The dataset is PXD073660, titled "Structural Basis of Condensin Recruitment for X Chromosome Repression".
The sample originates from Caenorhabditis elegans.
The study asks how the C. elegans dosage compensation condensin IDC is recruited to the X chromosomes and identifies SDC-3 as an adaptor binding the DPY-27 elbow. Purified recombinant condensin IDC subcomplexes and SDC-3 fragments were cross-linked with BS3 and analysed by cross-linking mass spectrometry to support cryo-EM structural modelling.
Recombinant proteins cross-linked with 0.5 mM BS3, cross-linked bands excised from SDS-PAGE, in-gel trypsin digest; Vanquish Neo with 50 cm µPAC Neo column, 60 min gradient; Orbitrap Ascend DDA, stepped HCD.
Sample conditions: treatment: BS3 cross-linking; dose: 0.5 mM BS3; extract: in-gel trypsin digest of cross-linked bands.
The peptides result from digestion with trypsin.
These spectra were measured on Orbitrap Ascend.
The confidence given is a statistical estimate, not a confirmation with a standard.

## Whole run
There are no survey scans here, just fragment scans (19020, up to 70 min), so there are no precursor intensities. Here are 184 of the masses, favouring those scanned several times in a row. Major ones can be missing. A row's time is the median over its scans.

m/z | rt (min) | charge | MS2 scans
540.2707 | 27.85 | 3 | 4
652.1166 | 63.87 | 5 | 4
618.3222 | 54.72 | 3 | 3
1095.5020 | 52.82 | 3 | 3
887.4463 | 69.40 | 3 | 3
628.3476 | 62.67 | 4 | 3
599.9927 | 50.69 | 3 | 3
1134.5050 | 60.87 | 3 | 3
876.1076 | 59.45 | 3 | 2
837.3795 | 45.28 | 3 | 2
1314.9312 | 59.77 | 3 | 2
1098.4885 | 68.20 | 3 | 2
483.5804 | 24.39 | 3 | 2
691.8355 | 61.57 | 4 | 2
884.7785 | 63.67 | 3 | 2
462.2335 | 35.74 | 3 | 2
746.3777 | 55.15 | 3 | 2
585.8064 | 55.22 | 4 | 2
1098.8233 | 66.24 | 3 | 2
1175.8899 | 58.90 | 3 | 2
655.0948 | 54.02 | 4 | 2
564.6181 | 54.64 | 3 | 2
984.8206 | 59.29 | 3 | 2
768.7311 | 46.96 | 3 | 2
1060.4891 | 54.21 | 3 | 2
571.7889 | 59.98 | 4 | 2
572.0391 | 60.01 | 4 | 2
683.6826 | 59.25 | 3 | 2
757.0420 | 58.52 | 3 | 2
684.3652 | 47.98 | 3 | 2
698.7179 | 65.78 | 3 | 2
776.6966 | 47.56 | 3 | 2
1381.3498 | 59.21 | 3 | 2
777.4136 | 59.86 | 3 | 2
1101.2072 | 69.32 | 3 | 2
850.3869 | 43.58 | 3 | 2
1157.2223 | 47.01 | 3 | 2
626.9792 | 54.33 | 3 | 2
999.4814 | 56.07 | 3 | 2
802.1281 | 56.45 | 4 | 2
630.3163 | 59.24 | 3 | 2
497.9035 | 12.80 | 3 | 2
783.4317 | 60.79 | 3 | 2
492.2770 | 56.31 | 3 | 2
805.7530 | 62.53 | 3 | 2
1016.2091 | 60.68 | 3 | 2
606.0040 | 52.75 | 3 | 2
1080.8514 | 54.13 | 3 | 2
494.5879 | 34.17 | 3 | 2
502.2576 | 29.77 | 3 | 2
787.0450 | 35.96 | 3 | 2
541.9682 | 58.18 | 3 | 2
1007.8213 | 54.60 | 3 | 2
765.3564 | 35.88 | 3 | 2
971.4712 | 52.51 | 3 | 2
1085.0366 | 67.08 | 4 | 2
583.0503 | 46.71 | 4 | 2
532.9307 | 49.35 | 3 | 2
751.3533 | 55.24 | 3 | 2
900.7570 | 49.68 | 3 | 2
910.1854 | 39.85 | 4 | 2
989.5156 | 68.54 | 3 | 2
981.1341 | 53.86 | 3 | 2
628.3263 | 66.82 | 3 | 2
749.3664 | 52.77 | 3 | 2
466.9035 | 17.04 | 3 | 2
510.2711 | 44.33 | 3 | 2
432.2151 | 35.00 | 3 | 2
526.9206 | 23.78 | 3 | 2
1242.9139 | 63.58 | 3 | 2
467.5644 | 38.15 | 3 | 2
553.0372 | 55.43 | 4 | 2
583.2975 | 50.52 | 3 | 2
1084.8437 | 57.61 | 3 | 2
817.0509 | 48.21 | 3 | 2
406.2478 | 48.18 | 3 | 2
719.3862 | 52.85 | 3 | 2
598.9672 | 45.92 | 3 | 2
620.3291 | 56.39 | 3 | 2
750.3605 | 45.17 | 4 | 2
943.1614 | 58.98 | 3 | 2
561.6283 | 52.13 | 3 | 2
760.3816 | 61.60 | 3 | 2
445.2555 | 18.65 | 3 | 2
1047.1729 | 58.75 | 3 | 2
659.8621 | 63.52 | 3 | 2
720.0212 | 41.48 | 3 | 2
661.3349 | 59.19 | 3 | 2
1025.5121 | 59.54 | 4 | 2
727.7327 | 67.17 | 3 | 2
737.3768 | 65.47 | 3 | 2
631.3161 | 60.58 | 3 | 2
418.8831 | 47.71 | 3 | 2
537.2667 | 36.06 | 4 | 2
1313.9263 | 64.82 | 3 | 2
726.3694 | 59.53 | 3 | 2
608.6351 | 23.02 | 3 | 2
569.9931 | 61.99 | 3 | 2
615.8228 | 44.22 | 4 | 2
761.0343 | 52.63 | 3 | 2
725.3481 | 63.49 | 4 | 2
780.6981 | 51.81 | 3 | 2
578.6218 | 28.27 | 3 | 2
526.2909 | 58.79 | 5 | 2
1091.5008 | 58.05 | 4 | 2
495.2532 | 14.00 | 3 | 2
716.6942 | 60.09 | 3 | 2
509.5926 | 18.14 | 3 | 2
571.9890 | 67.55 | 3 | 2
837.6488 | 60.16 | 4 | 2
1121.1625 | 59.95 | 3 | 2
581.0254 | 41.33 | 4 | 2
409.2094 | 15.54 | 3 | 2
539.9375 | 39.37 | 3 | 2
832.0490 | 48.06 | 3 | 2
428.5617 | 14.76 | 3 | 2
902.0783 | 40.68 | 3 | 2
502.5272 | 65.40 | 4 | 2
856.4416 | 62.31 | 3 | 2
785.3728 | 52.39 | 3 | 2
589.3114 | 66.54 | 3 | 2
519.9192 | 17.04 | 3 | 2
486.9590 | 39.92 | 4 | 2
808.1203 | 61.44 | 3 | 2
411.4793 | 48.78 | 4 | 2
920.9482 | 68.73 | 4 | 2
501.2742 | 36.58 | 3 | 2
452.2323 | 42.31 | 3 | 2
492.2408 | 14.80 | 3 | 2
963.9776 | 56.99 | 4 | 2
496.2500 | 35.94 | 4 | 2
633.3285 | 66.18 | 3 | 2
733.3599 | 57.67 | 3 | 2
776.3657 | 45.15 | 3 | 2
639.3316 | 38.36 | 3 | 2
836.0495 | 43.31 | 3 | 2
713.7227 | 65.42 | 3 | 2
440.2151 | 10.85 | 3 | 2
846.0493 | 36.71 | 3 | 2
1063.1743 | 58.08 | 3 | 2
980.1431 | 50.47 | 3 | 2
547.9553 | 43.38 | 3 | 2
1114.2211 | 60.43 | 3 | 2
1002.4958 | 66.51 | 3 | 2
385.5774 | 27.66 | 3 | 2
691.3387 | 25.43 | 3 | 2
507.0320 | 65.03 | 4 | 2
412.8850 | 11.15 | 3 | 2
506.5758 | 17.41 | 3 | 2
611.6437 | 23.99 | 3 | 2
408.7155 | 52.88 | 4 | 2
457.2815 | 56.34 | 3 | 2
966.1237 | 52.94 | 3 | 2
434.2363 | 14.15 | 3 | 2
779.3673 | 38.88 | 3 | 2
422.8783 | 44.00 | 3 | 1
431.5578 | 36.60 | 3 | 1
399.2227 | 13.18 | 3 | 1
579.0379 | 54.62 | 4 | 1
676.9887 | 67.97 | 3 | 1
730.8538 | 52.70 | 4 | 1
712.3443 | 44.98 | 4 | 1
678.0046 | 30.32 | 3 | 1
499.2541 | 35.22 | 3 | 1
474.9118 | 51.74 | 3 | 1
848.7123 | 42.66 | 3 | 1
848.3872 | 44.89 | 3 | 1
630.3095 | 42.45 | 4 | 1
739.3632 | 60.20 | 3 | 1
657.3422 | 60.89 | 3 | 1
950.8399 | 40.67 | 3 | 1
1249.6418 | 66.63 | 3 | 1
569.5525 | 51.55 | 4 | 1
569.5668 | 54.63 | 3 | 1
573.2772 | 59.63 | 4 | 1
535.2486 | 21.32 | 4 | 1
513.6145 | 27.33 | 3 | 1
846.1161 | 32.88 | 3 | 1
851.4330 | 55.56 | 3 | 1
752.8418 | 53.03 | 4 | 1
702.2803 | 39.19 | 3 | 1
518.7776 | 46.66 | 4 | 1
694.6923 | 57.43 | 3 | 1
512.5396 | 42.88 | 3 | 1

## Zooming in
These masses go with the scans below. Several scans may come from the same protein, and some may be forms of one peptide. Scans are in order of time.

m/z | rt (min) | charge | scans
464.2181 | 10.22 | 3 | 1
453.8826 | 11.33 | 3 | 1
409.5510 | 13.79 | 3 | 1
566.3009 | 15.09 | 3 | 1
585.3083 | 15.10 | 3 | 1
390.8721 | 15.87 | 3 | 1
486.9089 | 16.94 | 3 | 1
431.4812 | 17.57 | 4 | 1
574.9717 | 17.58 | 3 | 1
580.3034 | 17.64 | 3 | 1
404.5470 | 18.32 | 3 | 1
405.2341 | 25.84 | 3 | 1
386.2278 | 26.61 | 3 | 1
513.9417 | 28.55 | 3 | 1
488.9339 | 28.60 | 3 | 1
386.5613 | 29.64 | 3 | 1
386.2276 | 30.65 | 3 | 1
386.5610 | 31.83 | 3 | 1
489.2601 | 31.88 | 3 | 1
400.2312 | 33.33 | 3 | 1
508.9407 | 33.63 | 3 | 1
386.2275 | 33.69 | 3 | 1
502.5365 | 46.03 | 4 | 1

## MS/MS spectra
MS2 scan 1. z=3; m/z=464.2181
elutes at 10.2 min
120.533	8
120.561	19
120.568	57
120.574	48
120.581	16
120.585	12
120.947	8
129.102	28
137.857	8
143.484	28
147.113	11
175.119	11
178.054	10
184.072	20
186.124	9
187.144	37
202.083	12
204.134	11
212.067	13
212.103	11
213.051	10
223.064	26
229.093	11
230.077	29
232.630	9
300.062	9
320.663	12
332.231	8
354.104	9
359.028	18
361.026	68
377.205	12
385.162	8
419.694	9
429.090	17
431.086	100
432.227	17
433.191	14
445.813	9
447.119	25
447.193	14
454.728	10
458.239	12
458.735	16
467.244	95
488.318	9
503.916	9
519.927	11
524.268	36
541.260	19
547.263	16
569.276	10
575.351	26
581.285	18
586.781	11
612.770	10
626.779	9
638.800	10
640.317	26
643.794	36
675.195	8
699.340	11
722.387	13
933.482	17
ID: NDNNPNM(ox)SGVK(cam)K
Confidence in the match: about even, 60%
Not ruled out: NDNNPNM(ox)SGVKK(cam) - less likely, 15%; none of these - less likely, 25%
Same sequence; the site is what is uncertain.
Peak assignments (first sequence): 129.102 y1-H2O, 147.113 y1, 202.083 a2, 212.067 b2-H2O, 213.051 b2-NH3, 230.077 b2, 332.231 y2, 458.239 y8-H2O^2, 458.735 y8-NH3^2, 467.244 y8^2, 488.318 y4, 524.268 y9^2, 575.351 y5, 581.285 y10^2, 638.800 y11^2, 722.387 y6, 933.482 y8

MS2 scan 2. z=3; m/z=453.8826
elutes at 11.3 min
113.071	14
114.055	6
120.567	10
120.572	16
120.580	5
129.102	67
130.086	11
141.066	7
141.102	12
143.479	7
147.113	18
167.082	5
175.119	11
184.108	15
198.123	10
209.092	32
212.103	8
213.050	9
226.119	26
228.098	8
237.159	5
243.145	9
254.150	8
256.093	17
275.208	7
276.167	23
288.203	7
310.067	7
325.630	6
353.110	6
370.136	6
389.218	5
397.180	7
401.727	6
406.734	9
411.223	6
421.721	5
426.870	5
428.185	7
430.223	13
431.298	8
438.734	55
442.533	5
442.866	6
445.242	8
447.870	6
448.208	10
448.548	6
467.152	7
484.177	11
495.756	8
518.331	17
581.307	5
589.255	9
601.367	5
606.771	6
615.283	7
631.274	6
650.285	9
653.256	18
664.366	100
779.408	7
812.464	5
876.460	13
ID: (+26)-NDNNPNM(ox)SGVKK
Confidence in the match: more likely than not, 75%
Not ruled out: none of these - less likely, 25%
Peak assignments: 113.071 a1, 129.102 y1-H2O, 130.086 y1-NH3, 141.066 b1, 147.113 y1, 228.098 a2, 256.093 b2, 275.208 y2, 353.110 b3-NH3, 370.136 b3, 406.734 y8-CH4SO^2, 430.223 y8-NH3^2, 431.298 y4, 438.734 y8^2, 448.208 parent-NH3^3, 467.152 b4-NH3, 484.177 b4, 495.756 y9^2, 518.331 y5, 601.367 y6-CH4SO, 779.408 y7, 812.464 y8-CH4SO, 876.460 y8

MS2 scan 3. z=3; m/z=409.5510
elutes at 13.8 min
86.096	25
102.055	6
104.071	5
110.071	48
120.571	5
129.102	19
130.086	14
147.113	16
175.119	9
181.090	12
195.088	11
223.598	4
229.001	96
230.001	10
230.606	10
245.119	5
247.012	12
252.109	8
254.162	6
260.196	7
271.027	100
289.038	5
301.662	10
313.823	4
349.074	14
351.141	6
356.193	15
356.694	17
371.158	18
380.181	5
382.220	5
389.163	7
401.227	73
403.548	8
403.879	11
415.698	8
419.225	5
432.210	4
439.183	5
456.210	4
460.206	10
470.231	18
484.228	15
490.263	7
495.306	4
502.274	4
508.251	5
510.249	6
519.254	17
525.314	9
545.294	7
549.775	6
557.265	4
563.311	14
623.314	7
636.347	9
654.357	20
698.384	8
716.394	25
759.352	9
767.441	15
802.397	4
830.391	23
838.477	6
ID: HNHALE(cam)AHLK
Confidence in the match: highly likely, 85%
Not ruled out: none of these - less likely, 15%
Peak assignments: 86.096 immonium L/I, 110.071 immonium H, 129.102 y1-H2O, 130.086 y1-NH3, 147.113 y1, 195.088 b3^2, 230.606 b4^2, 252.109 b2, 260.196 y2, 371.158 b3-H2O, 380.181 b6^2, 389.163 b3, 403.548 parent-H2O^3, 403.879 parent-NH3^3, 415.698 b7^2, 432.210 a4, 460.206 b4, 484.228 b8^2, 508.251 internal HALE(cam), 545.294 y9^2, 636.347 y5-H2O, 654.357 y5, 759.352 b6, 767.441 y6, 802.397 a7, 830.391 b7, 838.477 y7

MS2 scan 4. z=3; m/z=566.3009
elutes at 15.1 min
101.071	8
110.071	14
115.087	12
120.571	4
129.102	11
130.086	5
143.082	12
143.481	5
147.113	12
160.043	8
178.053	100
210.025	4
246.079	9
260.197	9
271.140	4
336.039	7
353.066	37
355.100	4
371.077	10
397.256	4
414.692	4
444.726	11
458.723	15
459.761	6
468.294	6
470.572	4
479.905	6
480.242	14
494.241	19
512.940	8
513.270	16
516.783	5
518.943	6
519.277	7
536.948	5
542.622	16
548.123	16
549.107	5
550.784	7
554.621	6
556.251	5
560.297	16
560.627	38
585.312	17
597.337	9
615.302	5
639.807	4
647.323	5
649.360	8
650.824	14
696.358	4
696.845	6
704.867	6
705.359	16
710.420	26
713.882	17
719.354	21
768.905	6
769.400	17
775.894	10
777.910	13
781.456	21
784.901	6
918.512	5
Relative to scan 3, this peptide measures about 470.25 Da heavier. Shared peaks include scan 3's y1 and y2. Moved by the same mass, divided by the ion's charge: scan 3's b6^2 to 615.302 (b11^2 here), b7^2 to 650.824 (b12^2 here), b8^2 to 719.354 (b13^2 here).
ID: AAQEKHNHALEAHLK
Confidence in the match: almost certain, 99%
Not ruled out: none in contention
Peak assignments: 101.071 immonium Q, 110.071 immonium H, 115.087 a2, 129.102 y1-H2O, 130.086 y1-NH3, 143.082 b2, 147.113 y1, 260.197 y2, 271.140 b3, 397.256 y3, 458.723 b8^2, 459.761 y8^2, 468.294 y4, 494.241 b9^2, 516.783 y9^2, 518.943 y13^3, 519.277 y13^3 13C, 542.622 y14^3, 550.784 b10^2, 560.297 parent-H2O^3, 560.627 parent-NH3^3, 585.312 y10^2, 597.337 y5, 615.302 b11^2, 647.323 b6-H2O, 649.360 y11^2, 650.824 b12^2, 710.420 y6, 713.882 y12^2, 719.354 b13^2, 768.905 y13-H2O^2, 769.400 y13-NH3^2, 775.894 b14^2, 777.910 y13^2, 781.456 y7, 918.512 y8

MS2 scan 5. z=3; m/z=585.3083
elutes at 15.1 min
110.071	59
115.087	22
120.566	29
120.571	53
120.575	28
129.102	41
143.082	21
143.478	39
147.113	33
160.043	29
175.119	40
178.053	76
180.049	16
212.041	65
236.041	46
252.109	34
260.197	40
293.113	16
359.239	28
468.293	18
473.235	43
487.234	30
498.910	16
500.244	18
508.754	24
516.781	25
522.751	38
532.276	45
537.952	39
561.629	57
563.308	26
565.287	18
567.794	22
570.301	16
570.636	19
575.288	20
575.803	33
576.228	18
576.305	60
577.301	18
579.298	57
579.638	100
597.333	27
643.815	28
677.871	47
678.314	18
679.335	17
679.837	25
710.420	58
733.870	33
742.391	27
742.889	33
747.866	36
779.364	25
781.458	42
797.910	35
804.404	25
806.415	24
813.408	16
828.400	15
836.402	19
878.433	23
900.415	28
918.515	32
ID: AAQEKH(cam)NHALEAHLK
Confidence in the match: less likely, 35%
Not ruled out: AAQEK(cam)HNHALEAHLK - less likely, 35%; none of these - less likely, 30%
Same sequence; the site is what is uncertain.
Peak assignments (first sequence): 110.071 immonium H, 115.087 a2, 129.102 y1-H2O, 143.082 b2, 147.113 y1, 252.109 internal NH, 260.197 y2, 468.293 y4, 487.234 b8^2, 516.781 y9^2, 522.751 b9^2, 537.952 y13^3, 561.629 y14^3, 579.298 b10^2, 579.638 parent-NH3^3, 597.333 y5, 643.815 b11^2, 677.871 y11^2, 679.335 b12^2, 679.837 b12^2 13C, 710.420 y6, 742.391 y12^2, 742.889 y12^2 13C, 747.866 b13^2, 781.458 y7, 797.910 y13-NH3^2, 804.404 b14^2, 806.415 y13^2, 836.402 b7, 918.515 y8

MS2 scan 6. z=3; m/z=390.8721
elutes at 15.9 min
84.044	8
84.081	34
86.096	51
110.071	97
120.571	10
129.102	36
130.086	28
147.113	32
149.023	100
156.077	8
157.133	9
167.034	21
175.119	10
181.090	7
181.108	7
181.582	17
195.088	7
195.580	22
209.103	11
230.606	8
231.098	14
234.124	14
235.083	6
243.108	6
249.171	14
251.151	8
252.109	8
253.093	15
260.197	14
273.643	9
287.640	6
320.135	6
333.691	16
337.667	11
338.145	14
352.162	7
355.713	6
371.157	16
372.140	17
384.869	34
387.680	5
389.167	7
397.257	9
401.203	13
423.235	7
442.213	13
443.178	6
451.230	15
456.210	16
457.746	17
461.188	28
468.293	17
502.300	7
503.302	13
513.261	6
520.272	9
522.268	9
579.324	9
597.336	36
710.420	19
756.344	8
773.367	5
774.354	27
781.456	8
Compared with scan 3, the neutral mass is about 56.04 Da lighter. The peaks in common include that scan's y1 and y2. Moved by the same mass, divided by the ion's charge: that scan's b6^2 to 352.162, b7 to 774.354, b7^2 to 387.680, b8^2 to 456.210.
ID: HN(deam)HALEAHLK
Confidence in the match: highly likely, 90%
Not ruled out: none in contention
Peak assignments: 84.044 immonium E-H2O, 84.081 immonium K-NH3, 86.096 immonium L/I, 110.071 immonium H, 129.102 y1-H2O, 130.086 y1-NH3, 147.113 y1, 181.108 internal HA-CO, 195.580 b3^2, 209.103 internal HA, 231.098 b4^2, 235.083 b2-H2O, 251.151 internal HL, 253.093 b2, 260.197 y2, 287.640 b5^2, 320.135 internal EAH-H2O, 338.145 internal EAH, 352.162 b6^2, 355.713 y6^2, 372.140 b3-H2O, 384.869 parent-H2O^3, 387.680 b7^2, 397.257 y3, 443.178 b4-H2O, 451.230 internal HALE, 456.210 b8^2, 461.188 b4, 468.293 y4, 579.324 y5-H2O, 597.336 y5, 710.420 y6, 756.344 b7-H2O, 774.354 b7, 781.456 y7

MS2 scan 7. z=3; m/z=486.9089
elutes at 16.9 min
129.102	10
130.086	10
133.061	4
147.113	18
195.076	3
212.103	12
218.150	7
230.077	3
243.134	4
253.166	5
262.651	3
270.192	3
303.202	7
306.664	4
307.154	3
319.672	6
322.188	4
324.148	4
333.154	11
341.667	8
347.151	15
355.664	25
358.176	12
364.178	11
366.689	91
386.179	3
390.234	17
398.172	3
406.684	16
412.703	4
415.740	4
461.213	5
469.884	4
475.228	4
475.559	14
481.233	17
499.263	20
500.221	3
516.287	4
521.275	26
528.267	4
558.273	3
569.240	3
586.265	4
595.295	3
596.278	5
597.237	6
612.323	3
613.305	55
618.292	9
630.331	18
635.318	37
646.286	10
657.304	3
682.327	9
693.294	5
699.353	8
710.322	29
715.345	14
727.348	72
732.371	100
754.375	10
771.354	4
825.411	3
ID: IRNDNNPNMSGVK
Confidence in the match: almost certain, 99%
Not ruled out: none in contention
Peak assignments: 129.102 y1-H2O, 130.086 y1-NH3, 147.113 y1, 212.103 internal NP, 230.077 internal ND, 253.166 b2-NH3, 270.192 b2, 303.202 y3, 307.154 b5^2, 355.664 b6-NH3^2, 358.176 y7-NH3^2, 364.178 b6^2, 366.689 y7^2, 386.179 internal RND, 390.234 y4, 412.703 b7^2, 461.213 b8-NH3^2, 481.233 parent-NH3^3, 499.263 b4, 500.221 internal RNDN, 521.275 y5, 586.265 y11-H2O^2, 595.295 b5-H2O, 596.278 b5-NH3, 613.305 b5, 618.292 y6-NH3, 635.318 y6, 699.353 a6, 710.322 b6-NH3, 715.345 y7-NH3, 727.348 b6, 732.371 y7

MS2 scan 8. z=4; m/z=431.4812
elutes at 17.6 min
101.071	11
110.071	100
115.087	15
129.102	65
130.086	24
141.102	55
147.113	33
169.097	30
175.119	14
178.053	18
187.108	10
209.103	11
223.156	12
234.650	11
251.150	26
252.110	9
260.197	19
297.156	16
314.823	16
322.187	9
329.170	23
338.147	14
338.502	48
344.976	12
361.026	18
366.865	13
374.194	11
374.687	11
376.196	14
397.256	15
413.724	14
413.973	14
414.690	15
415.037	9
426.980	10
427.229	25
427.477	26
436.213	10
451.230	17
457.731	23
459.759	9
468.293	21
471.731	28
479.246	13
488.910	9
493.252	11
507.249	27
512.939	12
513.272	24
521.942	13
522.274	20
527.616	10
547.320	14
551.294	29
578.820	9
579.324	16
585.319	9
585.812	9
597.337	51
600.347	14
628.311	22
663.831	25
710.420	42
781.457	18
Compared with scan 4, this peptide measures about 26.01 Da heavier. The peaks in common include scan 4's y1, y2, y3, y4, y5, y6, y7 and y8^2. Shifted by that mass, divided by the ion's charge: scan 4's b2 to 169.097, b3 to 297.156, b8^2 to 471.731, b9^2 to 507.249, b11^2 to 628.311.
ID: (+26)-AAQEKHNHALEAHLK
Confidence in the match: highly likely, 85%
Not ruled out: none of these - less likely, 15%
Peak assignments: 101.071 immonium Q, 110.071 immonium H, 129.102 y1-H2O, 130.086 y1-NH3, 141.102 a2, 147.113 y1, 169.097 b2, 209.103 internal HA, 223.156 internal HL-CO, 234.650 y4^2, 251.150 internal HL, 252.110 internal HN, 260.197 y2, 297.156 b3, 314.823 b8^3, 322.187 internal HAL, 338.147 internal EAH, 338.502 b9^3, 376.196 b10^3, 397.256 y3, 426.980 parent-H2O^4, 427.229 parent-NH3^4, 427.477 parent-NH3^4 13C, 451.230 internal HALE, 459.759 y8^2, 468.293 y4, 471.731 b8^2, 507.249 b9^2, 579.324 y5-H2O, 597.337 y5, 628.311 b11^2, 663.831 b12^2, 710.420 y6, 781.457 y7

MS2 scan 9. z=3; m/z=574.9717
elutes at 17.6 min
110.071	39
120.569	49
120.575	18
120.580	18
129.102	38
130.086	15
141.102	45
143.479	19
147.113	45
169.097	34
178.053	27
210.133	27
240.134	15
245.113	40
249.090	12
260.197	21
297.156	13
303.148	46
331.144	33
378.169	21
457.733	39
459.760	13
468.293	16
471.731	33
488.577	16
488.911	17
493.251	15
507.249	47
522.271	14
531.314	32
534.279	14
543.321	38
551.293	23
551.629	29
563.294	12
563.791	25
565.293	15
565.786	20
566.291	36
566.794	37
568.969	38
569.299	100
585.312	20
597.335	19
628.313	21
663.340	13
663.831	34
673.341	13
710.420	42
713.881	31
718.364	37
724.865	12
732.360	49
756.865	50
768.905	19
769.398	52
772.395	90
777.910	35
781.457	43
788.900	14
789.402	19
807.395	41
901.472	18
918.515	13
Same neutral mass as scan 8, in a different charge state and at about the same time. Recurring here: that scan's b12^2, y1, y2, y4, y5, y6, y7 and y8^2.
ID: (+26)-AAQEKHNHALEAHLK
Confidence in the match: more likely than not, 80%
Not ruled out: none of these - less likely, 20%
Peak assignments: 110.071 immonium H, 129.102 y1-H2O, 130.086 y1-NH3, 141.102 a2, 147.113 y1, 169.097 b2, 260.197 y2, 297.156 b3, 459.760 y8^2, 468.293 y4, 471.731 b8^2, 507.249 b9^2, 563.791 b10^2, 568.969 parent-H2O^3, 569.299 parent-NH3^3, 585.312 y10^2, 597.335 y5, 628.313 b11^2, 663.831 b12^2, 673.341 b6-H2O, 710.420 y6, 713.881 y12^2, 732.360 b13^2, 768.905 y13-H2O^2, 769.398 y13-NH3^2, 777.910 y13^2, 781.457 y7, 788.900 b14^2, 789.402 b14^2 13C, 918.515 y8

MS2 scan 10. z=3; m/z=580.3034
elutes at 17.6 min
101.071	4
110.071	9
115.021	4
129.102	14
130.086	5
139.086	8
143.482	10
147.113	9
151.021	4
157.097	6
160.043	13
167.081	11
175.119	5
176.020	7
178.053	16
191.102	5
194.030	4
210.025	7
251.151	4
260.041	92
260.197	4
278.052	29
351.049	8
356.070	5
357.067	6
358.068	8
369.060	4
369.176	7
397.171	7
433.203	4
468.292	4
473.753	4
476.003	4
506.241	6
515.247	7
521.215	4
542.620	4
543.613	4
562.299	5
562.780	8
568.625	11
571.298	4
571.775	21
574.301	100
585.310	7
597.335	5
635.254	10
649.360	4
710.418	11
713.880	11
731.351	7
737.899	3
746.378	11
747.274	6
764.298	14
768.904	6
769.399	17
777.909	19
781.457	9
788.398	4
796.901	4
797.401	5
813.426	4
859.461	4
Against scan 4, the neutral mass is about 42.01 Da heavier. Recurring here: scan 4's y5, y6, y7, y10^2, y11^2, y12^2, y13^2 and y14^3. Shifted by that mass, divided by the ion's charge: that scan's b9^2 to 515.247, b14^2 to 796.901.
ID: (ac)-AAQEKHNHALEAHLK
Confidence in the match: highly likely, 85%
Not ruled out: none of these - less likely, 15%
Peak assignments: 101.071 immonium Q, 110.071 immonium H, 129.102 y1-H2O, 130.086 y1-NH3, 147.113 y1, 157.097 a2, 167.081 b2-H2O, 251.151 internal HL, 260.197 y2, 468.292 y4, 506.241 b9-H2O^2, 515.247 b9^2, 542.620 y14^3, 562.780 b10-H2O^2, 574.301 parent-H2O^3, 585.310 y10^2, 597.335 y5, 649.360 y11^2, 710.418 y6, 713.880 y12^2, 731.351 b13-H2O^2, 768.904 y13-H2O^2, 769.399 y13-NH3^2, 777.909 y13^2, 781.457 y7, 796.901 b14^2, 797.401 b14^2 13C, 813.426 y14^2

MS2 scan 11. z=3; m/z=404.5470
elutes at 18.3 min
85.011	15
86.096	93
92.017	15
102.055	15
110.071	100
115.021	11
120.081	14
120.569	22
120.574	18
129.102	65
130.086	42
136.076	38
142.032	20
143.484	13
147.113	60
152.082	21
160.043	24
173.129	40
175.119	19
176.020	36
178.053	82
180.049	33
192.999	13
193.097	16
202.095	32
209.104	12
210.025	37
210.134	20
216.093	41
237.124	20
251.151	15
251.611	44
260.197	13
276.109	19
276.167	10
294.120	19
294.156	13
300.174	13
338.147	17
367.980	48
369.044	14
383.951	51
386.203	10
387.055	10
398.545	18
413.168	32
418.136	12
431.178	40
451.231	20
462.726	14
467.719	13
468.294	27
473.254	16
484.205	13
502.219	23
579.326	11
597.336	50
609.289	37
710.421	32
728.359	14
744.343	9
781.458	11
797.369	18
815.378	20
Against scan 3, the neutral mass is about 15.01 Da lighter. Shared peaks include scan 3's y1 and y2. Moved by the same mass: scan 3's b6 to 744.343, b7 to 815.378.
ID: (ac)-HNHALEAHLK
Confidence in the match: highly likely, 85%
Not ruled out: none of these - less likely, 15%
Peak assignments: 86.096 immonium L/I, 102.055 immonium E, 110.071 immonium H, 129.102 y1-H2O, 130.086 y1-NH3, 147.113 y1, 152.082 a1, 209.104 internal HA, 216.093 b3^2, 251.151 internal HL, 251.611 b4^2, 260.197 y2, 276.109 b2-H2O, 294.120 b2, 338.147 internal EAH, 398.545 parent-H2O^3, 413.168 b3-H2O, 431.178 b3, 451.231 internal HALE, 467.719 b8-H2O^2, 468.294 y4, 484.205 b4-H2O, 502.219 b4, 579.326 y5-H2O, 597.336 y5, 710.421 y6, 744.343 b6, 781.458 y7, 797.369 b7-H2O, 815.378 b7

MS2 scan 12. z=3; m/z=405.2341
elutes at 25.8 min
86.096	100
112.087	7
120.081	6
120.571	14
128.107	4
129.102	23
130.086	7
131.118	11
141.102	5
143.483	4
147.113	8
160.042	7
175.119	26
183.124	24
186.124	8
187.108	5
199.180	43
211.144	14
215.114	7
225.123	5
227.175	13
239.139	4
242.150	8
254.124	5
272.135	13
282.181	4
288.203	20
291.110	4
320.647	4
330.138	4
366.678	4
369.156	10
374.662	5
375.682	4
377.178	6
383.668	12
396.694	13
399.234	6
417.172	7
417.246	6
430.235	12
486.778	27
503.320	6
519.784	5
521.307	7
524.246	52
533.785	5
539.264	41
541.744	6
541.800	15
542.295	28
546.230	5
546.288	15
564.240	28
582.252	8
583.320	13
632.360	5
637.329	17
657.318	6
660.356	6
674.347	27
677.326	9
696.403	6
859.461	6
ID: LQLK(cam)QEEIR
Confidence in the match: highly likely, 90%
Not ruled out: none in contention
Peak assignments: 86.096 immonium L/I, 112.087 immonium R-NH3, 175.119 y1, 225.123 b2-NH3, 242.150 b2, 288.203 y2, 399.234 b6^2, 417.246 y3, 430.235 y6^2, 486.778 y7^2, 541.800 y8-H2O^2, 542.295 y8-NH3^2, 546.288 y4, 657.318 y5-NH3, 674.347 y5, 859.461 y6

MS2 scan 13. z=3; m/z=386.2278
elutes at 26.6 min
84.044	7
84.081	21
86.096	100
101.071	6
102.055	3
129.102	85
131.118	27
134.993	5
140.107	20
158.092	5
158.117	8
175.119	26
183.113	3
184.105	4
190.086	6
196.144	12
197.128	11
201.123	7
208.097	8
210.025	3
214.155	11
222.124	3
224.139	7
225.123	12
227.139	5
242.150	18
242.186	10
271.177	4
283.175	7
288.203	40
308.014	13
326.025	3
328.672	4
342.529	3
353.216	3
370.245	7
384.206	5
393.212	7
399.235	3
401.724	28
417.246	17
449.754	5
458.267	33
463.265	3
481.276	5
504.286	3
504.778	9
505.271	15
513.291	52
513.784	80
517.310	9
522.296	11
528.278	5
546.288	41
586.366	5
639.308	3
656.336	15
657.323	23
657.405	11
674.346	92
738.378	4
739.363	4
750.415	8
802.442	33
Relative to scan 12, this peptide measures about 57.02 Da lighter. The peaks in common include scan 12's b2, y1, y2, y3, y4 and y5. Moved by the same mass, divided by the ion's charge: that scan's y6 to 802.442, y6^2 to 401.724, y7^2 to 458.267.
ID: LQLKQEEIR
Confidence in the match: almost certain, 99%
Not ruled out: none in contention
Peak assignments: 84.044 immonium E-H2O, 84.081 immonium K-NH3, 86.096 immonium L/I, 101.071 immonium Q, 102.055 immonium E, 158.092 y1-NH3, 175.119 y1, 214.155 a2, 224.139 b2-H2O, 225.123 b2-NH3, 242.150 b2, 242.186 internal LK, 271.177 y2-NH3, 288.203 y2, 328.672 y5-H2O^2, 370.245 internal QLK, 393.212 y6-NH3^2, 399.235 y3-H2O, 401.724 y6^2, 417.246 y3, 449.754 y7-NH3^2, 458.267 y7^2, 513.291 y8-H2O^2, 513.784 y8-NH3^2, 522.296 y8^2, 528.278 y4-H2O, 546.288 y4, 656.336 y5-H2O, 657.323 y5-NH3, 674.346 y5, 802.442 y6

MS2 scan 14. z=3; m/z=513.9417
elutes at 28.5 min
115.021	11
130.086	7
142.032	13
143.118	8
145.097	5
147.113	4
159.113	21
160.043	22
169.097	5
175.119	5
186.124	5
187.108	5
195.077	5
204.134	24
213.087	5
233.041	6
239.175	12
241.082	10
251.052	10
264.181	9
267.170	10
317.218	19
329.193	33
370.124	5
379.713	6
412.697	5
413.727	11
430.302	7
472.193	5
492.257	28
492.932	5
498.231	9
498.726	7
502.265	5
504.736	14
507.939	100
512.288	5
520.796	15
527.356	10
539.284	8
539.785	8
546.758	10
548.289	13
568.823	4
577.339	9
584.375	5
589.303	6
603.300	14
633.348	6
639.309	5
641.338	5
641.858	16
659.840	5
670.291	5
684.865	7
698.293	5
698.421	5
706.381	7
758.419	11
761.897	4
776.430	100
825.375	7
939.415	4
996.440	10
ID: unidentified

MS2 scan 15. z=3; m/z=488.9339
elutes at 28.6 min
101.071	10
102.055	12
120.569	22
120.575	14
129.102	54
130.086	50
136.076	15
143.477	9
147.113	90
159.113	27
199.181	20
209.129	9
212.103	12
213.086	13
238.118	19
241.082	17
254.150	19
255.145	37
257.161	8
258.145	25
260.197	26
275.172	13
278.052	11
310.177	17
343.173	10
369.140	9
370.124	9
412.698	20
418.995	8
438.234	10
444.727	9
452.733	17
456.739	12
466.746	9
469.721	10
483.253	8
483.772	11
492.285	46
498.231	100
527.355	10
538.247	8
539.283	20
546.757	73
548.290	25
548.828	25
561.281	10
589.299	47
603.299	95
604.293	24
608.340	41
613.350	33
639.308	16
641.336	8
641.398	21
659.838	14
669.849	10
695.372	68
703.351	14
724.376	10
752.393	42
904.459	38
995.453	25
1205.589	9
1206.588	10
ID: QEE(-h2o)IRADNGPIIK
Confidence in the match: about even, 40%
Not ruled out: QE(-h2o)EIRADNGPIIK - less likely, 35%; QEEIRAD(-h2o)NGPIIK - less likely, 10%
Same sequence; the site is what is uncertain.
Peak assignments (first sequence): 101.071 a1, 102.055 immonium E, 129.102 y1-H2O, 130.086 y1-NH3, 147.113 y1, 241.082 b2-NH3, 260.197 y2, 343.173 internal RAD, 369.140 b3, 412.698 b7^2, 469.721 b8^2, 483.253 parent-NH3^3, 483.772 y9-NH3^2, 492.285 y9^2, 498.231 b9^2, 527.355 y5, 538.247 b10-NH3^2, 546.757 b10^2, 548.828 y10^2, 603.299 b11^2, 641.398 y6, 659.838 b12^2, 995.453 b9, 1205.589 b11, 1206.588 b11 13C

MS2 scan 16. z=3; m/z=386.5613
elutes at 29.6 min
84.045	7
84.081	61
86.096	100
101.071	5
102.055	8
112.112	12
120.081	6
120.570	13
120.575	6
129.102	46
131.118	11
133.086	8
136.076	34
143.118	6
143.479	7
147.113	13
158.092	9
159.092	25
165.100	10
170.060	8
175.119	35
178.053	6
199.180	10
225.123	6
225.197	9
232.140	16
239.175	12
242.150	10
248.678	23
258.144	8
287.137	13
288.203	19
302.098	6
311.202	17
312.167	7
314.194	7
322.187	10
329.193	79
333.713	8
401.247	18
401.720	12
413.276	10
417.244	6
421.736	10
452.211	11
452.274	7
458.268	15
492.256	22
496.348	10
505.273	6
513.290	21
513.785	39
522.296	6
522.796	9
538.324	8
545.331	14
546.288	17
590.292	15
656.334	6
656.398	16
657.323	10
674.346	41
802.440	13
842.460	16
ID: LQLKQEEIR with an M+1 precursor
Confidence in the match: almost certain, 99%
Not ruled out: none in contention
Peak assignments: 84.045 immonium E-H2O, 84.081 immonium K-NH3, 86.096 immonium L/I, 101.071 immonium Q, 102.055 immonium E, 158.092 y1-NH3, 175.119 y1, 225.123 b2-NH3, 242.150 b2, 288.203 y2, 401.720 y6^2, 417.244 y3, 458.268 y7^2, 513.290 y8-H2O^2, 513.785 y8-NH3^2, 522.296 y8^2, 522.796 y8^2 13C, 546.288 y4, 656.334 y5-H2O, 657.323 y5-NH3, 674.346 y5, 802.440 y6

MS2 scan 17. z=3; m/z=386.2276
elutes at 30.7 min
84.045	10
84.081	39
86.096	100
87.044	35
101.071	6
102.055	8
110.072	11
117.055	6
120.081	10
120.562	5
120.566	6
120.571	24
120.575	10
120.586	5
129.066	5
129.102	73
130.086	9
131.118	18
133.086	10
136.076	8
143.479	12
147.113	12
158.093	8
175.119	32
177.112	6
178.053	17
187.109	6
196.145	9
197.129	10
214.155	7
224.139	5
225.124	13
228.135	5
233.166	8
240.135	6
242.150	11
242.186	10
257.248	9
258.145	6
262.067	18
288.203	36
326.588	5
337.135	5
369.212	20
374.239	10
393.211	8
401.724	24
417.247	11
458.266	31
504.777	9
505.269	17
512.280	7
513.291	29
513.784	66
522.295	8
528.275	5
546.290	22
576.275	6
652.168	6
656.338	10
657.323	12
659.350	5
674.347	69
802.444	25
The same precursor as scan 13, but 4 min later. Shared peaks include that scan's y2, y3, y4, y5, y6, y6^2, y7^2 and y8^2.
ID: LQLKQEEIR
Confidence in the match: almost certain, 99%
Not ruled out: none in contention
Peak assignments: 84.045 immonium E-H2O, 84.081 immonium K-NH3, 86.096 immonium L/I, 101.071 immonium Q, 102.055 immonium E, 158.093 y1-NH3, 175.119 y1, 214.155 a2, 224.139 b2-H2O, 225.124 b2-NH3, 233.166 b4-H2O^2, 242.150 b2, 242.186 internal LK, 288.203 y2, 393.211 y6-NH3^2, 401.724 y6^2, 417.247 y3, 458.266 y7^2, 513.291 y8-H2O^2, 513.784 y8-NH3^2, 522.295 y8^2, 528.275 y4-H2O, 546.290 y4, 656.338 y5-H2O, 657.323 y5-NH3, 674.347 y5, 802.444 y6

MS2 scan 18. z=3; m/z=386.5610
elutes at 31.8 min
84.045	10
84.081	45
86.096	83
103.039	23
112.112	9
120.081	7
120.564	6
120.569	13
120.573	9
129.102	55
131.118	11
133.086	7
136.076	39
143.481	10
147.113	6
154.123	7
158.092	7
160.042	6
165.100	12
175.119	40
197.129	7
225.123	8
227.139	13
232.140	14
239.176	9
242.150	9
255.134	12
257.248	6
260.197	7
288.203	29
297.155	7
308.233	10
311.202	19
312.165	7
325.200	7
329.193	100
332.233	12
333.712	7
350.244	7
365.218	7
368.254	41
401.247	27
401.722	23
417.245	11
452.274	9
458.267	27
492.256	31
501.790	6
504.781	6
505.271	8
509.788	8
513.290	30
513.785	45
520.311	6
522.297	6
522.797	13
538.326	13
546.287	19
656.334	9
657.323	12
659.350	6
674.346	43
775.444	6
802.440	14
ID: LQLKQEEIR with an M+1 precursor
Confidence in the match: almost certain, 99%
Not ruled out: none in contention
Peak assignments: 84.045 immonium E-H2O, 84.081 immonium K-NH3, 86.096 immonium L/I, 158.092 y1-NH3, 175.119 y1, 225.123 b2-NH3, 242.150 b2, 288.203 y2, 401.722 y6^2, 417.245 y3, 458.267 y7^2, 513.290 y8-H2O^2, 513.785 y8-NH3^2, 522.297 y8^2, 522.797 y8^2 13C, 546.287 y4, 656.334 y5-H2O, 657.323 y5-NH3, 674.346 y5, 802.440 y6

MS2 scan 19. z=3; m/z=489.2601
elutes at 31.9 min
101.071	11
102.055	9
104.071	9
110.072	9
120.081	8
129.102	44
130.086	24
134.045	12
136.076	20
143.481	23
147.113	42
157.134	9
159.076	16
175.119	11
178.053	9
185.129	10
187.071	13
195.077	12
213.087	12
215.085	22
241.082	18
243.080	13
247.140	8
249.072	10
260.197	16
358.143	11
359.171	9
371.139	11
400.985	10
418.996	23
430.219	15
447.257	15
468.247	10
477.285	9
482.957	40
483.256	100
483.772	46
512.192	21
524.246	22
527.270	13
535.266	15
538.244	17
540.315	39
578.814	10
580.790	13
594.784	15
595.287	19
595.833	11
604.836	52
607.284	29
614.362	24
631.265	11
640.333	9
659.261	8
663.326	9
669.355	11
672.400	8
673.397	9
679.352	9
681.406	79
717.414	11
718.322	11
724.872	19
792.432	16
ID: QEEIRADN(-nh3)GPIIK
Confidence in the match: more likely than not, 65%
Not ruled out: none of these - less likely, 35%
Peak assignments: 101.071 a1, 102.055 immonium E, 129.102 y1-H2O, 130.086 y1-NH3, 147.113 y1, 241.082 b2-NH3, 260.197 y2, 483.256 parent-H2O^3, 483.772 y9^2, 538.244 b10-H2O^2, 540.315 y10^2, 594.784 b11-H2O^2, 595.287 b11-H2O^2 13C, 595.833 y11-H2O^2, 604.836 y11^2, 669.355 y12^2, 792.432 y8-H2O

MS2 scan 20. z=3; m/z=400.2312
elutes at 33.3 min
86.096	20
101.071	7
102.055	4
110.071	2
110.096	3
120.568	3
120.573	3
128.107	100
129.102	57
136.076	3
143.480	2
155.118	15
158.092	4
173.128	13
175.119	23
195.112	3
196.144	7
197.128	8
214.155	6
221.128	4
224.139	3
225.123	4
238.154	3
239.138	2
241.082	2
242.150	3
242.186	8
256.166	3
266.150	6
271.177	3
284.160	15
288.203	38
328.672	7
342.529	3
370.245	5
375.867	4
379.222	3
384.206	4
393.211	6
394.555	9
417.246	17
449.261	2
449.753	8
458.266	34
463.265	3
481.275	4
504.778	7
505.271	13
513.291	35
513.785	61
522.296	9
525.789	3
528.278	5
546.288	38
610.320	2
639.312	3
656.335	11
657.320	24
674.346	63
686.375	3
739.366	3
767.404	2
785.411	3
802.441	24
Compared with scan 12, the neutral mass is about 15.01 Da lighter. Shared peaks include scan 12's y1, y2, y3, y4 and y5.
ID: (ac)-LQLKQEEIR
Confidence in the match: highly likely, 90%
Not ruled out: none in contention
Peak assignments: 86.096 immonium L/I, 101.071 immonium Q, 102.055 immonium E, 128.107 a1, 158.092 y1-NH3, 175.119 y1, 214.155 internal QL-CO, 242.150 internal QL, 242.186 internal LK, 256.166 a2, 266.150 b2-H2O, 271.177 y2-NH3, 284.160 b2, 288.203 y2, 328.672 y5-H2O^2, 370.245 internal QLK, 393.211 y6-NH3^2, 394.555 parent-NH3^3, 417.246 y3, 449.261 y7-H2O^2, 449.753 y7-NH3^2, 458.266 y7^2, 513.291 y8-H2O^2, 513.785 y8-NH3^2, 522.296 y8^2, 528.278 y4-H2O, 546.288 y4, 656.335 y5-H2O, 657.320 y5-NH3, 674.346 y5, 785.411 y6-NH3, 802.441 y6

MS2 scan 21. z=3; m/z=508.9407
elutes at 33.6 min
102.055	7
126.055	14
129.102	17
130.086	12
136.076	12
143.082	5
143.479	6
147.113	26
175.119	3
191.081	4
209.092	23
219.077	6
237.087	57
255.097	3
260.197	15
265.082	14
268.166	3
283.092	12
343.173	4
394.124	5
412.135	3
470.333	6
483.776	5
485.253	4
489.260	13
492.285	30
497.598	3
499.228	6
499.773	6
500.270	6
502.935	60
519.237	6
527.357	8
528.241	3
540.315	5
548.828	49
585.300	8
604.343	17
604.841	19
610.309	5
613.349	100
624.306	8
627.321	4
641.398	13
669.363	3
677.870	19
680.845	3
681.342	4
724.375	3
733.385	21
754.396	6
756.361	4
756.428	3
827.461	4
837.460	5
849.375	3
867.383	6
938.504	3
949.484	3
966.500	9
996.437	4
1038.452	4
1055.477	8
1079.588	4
ID: (ac)-QEEIRADNGPIIK
Confidence in the match: about even, 60%
Not ruled out: none of these - about even, 40%
Peak assignments: 102.055 immonium E, 129.102 y1-H2O, 130.086 y1-NH3, 143.082 a1, 147.113 y1, 260.197 y2, 268.166 internal GPI, 283.092 b2-NH3, 343.173 internal RAD, 412.135 b3-NH3, 470.333 y4, 483.776 y9-NH3^2, 492.285 y9^2, 502.935 parent-H2O^3, 519.237 b9-H2O^2, 527.357 y5, 528.241 b9^2, 540.315 y10-NH3^2, 548.828 y10^2, 604.343 y11-H2O^2, 604.841 y11-NH3^2, 613.349 y11^2, 624.306 b11-H2O^2, 641.398 y6, 669.363 y12-NH3^2, 677.870 y12^2, 680.845 b12-H2O^2, 681.342 b12-NH3^2, 756.428 y7, 827.461 y8, 867.383 b7-NH3, 1038.452 b9-NH3, 1055.477 b9

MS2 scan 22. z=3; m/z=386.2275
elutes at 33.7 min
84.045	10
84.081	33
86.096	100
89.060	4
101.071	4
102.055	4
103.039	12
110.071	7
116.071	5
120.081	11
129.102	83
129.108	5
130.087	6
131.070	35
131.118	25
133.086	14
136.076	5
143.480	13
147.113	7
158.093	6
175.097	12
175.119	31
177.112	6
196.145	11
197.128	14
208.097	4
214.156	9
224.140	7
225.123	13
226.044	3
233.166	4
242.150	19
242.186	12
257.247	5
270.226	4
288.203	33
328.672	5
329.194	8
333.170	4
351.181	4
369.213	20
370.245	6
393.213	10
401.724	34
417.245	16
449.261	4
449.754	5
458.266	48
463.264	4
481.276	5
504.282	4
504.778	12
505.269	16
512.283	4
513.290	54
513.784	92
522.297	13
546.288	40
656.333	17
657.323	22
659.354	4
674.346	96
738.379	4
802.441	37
Same precursor as scan 17, but 3 min later. The peaks in common include scan 17's y2, y3, y4, y5, y6, y6^2, y7^2 and y8^2.
ID: LQLKQEEIR
Confidence in the match: almost certain, 99%
Not ruled out: none in contention
Peak assignments: 84.045 immonium E-H2O, 84.081 immonium K-NH3, 86.096 immonium L/I, 101.071 immonium Q, 102.055 immonium E, 158.093 y1-NH3, 175.119 y1, 214.156 a2, 224.140 b2-H2O, 225.123 b2-NH3, 233.166 b4-H2O^2, 242.150 b2, 242.186 internal LK, 288.203 y2, 328.672 y5-H2O^2, 370.245 internal QLK, 393.213 y6-NH3^2, 401.724 y6^2, 417.245 y3, 449.261 y7-H2O^2, 449.754 y7-NH3^2, 458.266 y7^2, 513.290 y8-H2O^2, 513.784 y8-NH3^2, 522.297 y8^2, 546.288 y4, 656.333 y5-H2O, 657.323 y5-NH3, 674.346 y5, 802.441 y6

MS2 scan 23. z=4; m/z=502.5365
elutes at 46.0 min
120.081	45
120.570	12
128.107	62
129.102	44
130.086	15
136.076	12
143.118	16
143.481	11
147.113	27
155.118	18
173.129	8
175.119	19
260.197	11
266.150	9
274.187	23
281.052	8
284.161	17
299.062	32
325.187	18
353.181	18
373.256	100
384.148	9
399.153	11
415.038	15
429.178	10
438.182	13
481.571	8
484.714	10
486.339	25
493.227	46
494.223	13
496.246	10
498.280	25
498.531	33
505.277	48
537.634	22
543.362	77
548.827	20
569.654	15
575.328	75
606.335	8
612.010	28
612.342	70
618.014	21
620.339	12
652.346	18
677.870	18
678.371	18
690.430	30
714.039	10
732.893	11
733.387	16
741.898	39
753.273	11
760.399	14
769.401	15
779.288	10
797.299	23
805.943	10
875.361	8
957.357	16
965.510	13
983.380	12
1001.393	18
ID: (ac)-LQLKQEEIRADNGPIIK
Confidence in the match: highly likely, 85%
Not ruled out: none of these - less likely, 15%
Peak assignments: 128.107 a1, 129.102 y1-H2O, 130.086 y1-NH3, 147.113 y1, 260.197 y2, 266.150 b2-H2O, 284.161 b2, 498.280 parent-NH3^4, 498.531 parent-NH3^4 13C, 537.634 y14^3, 548.827 y10^2, 575.328 y15^3, 618.014 y16^3, 677.870 y12^2, 678.371 y12^2 13C, 732.893 y13-H2O^2, 733.387 y13-NH3^2, 741.898 y13^2, 760.399 b13-H2O^2, 769.401 b13^2, 805.943 y14^2

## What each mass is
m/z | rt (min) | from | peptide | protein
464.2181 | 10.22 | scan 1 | NDNNPNM(ox)SGVK(cam)K (uncertain) | dpy-27, if the peptide is right
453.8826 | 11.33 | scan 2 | (+26)-NDNNPNM(ox)SGVKK (uncertain) | dpy-27, if the peptide is right
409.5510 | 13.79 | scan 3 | HNHALE(cam)AHLK | dpy-27
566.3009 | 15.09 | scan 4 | AAQEKHNHALEAHLK | dpy-27
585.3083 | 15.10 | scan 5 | AAQEKH(cam)NHALEAHLK (only a guess) | dpy-27, if the peptide is right
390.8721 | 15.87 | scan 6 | HN(deam)HALEAHLK | dpy-27
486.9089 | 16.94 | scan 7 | IRNDNNPNMSGVK | dpy-27
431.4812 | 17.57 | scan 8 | (+26)-AAQEKHNHALEAHLK | dpy-27
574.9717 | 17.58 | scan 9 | (+26)-AAQEKHNHALEAHLK (uncertain) | dpy-27, if the peptide is right
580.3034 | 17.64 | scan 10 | (ac)-AAQEKHNHALEAHLK | dpy-27
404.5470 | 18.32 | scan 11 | (ac)-HNHALEAHLK | dpy-27
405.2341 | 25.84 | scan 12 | LQLK(cam)QEEIR | dpy-27
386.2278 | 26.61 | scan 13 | LQLKQEEIR | dpy-27
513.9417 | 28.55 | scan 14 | unassigned | -
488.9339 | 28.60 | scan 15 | QEE(-h2o)IRADNGPIIK (site uncertain) | dpy-27
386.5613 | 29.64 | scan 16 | LQLKQEEIR with an M+1 precursor | dpy-27
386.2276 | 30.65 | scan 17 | LQLKQEEIR | dpy-27
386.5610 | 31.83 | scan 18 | LQLKQEEIR with an M+1 precursor | dpy-27
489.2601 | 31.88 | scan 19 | QEEIRADN(-nh3)GPIIK (uncertain) | dpy-27, if the peptide is right
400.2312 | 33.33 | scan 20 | (ac)-LQLKQEEIR | dpy-27
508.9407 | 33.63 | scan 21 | (ac)-QEEIRADNGPIIK (uncertain) | dpy-27, if the peptide is right
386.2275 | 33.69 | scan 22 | LQLKQEEIR | dpy-27
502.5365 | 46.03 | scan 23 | (ac)-LQLKQEEIRADNGPIIK | dpy-27

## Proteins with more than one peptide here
- Scans 3, 4, 6, 7, 8, 10, 11, 12, 13, 15, 16, 17, 18, 20, 22 and 23: 6 peptides of Chromosome condensation protein dpy-27 (dpy-27, P48996). These scans cover residues 771-783 and 792-823 of its 1469 residues. Scans 1, 2, 5, 9, 19 and 21 may belong here too.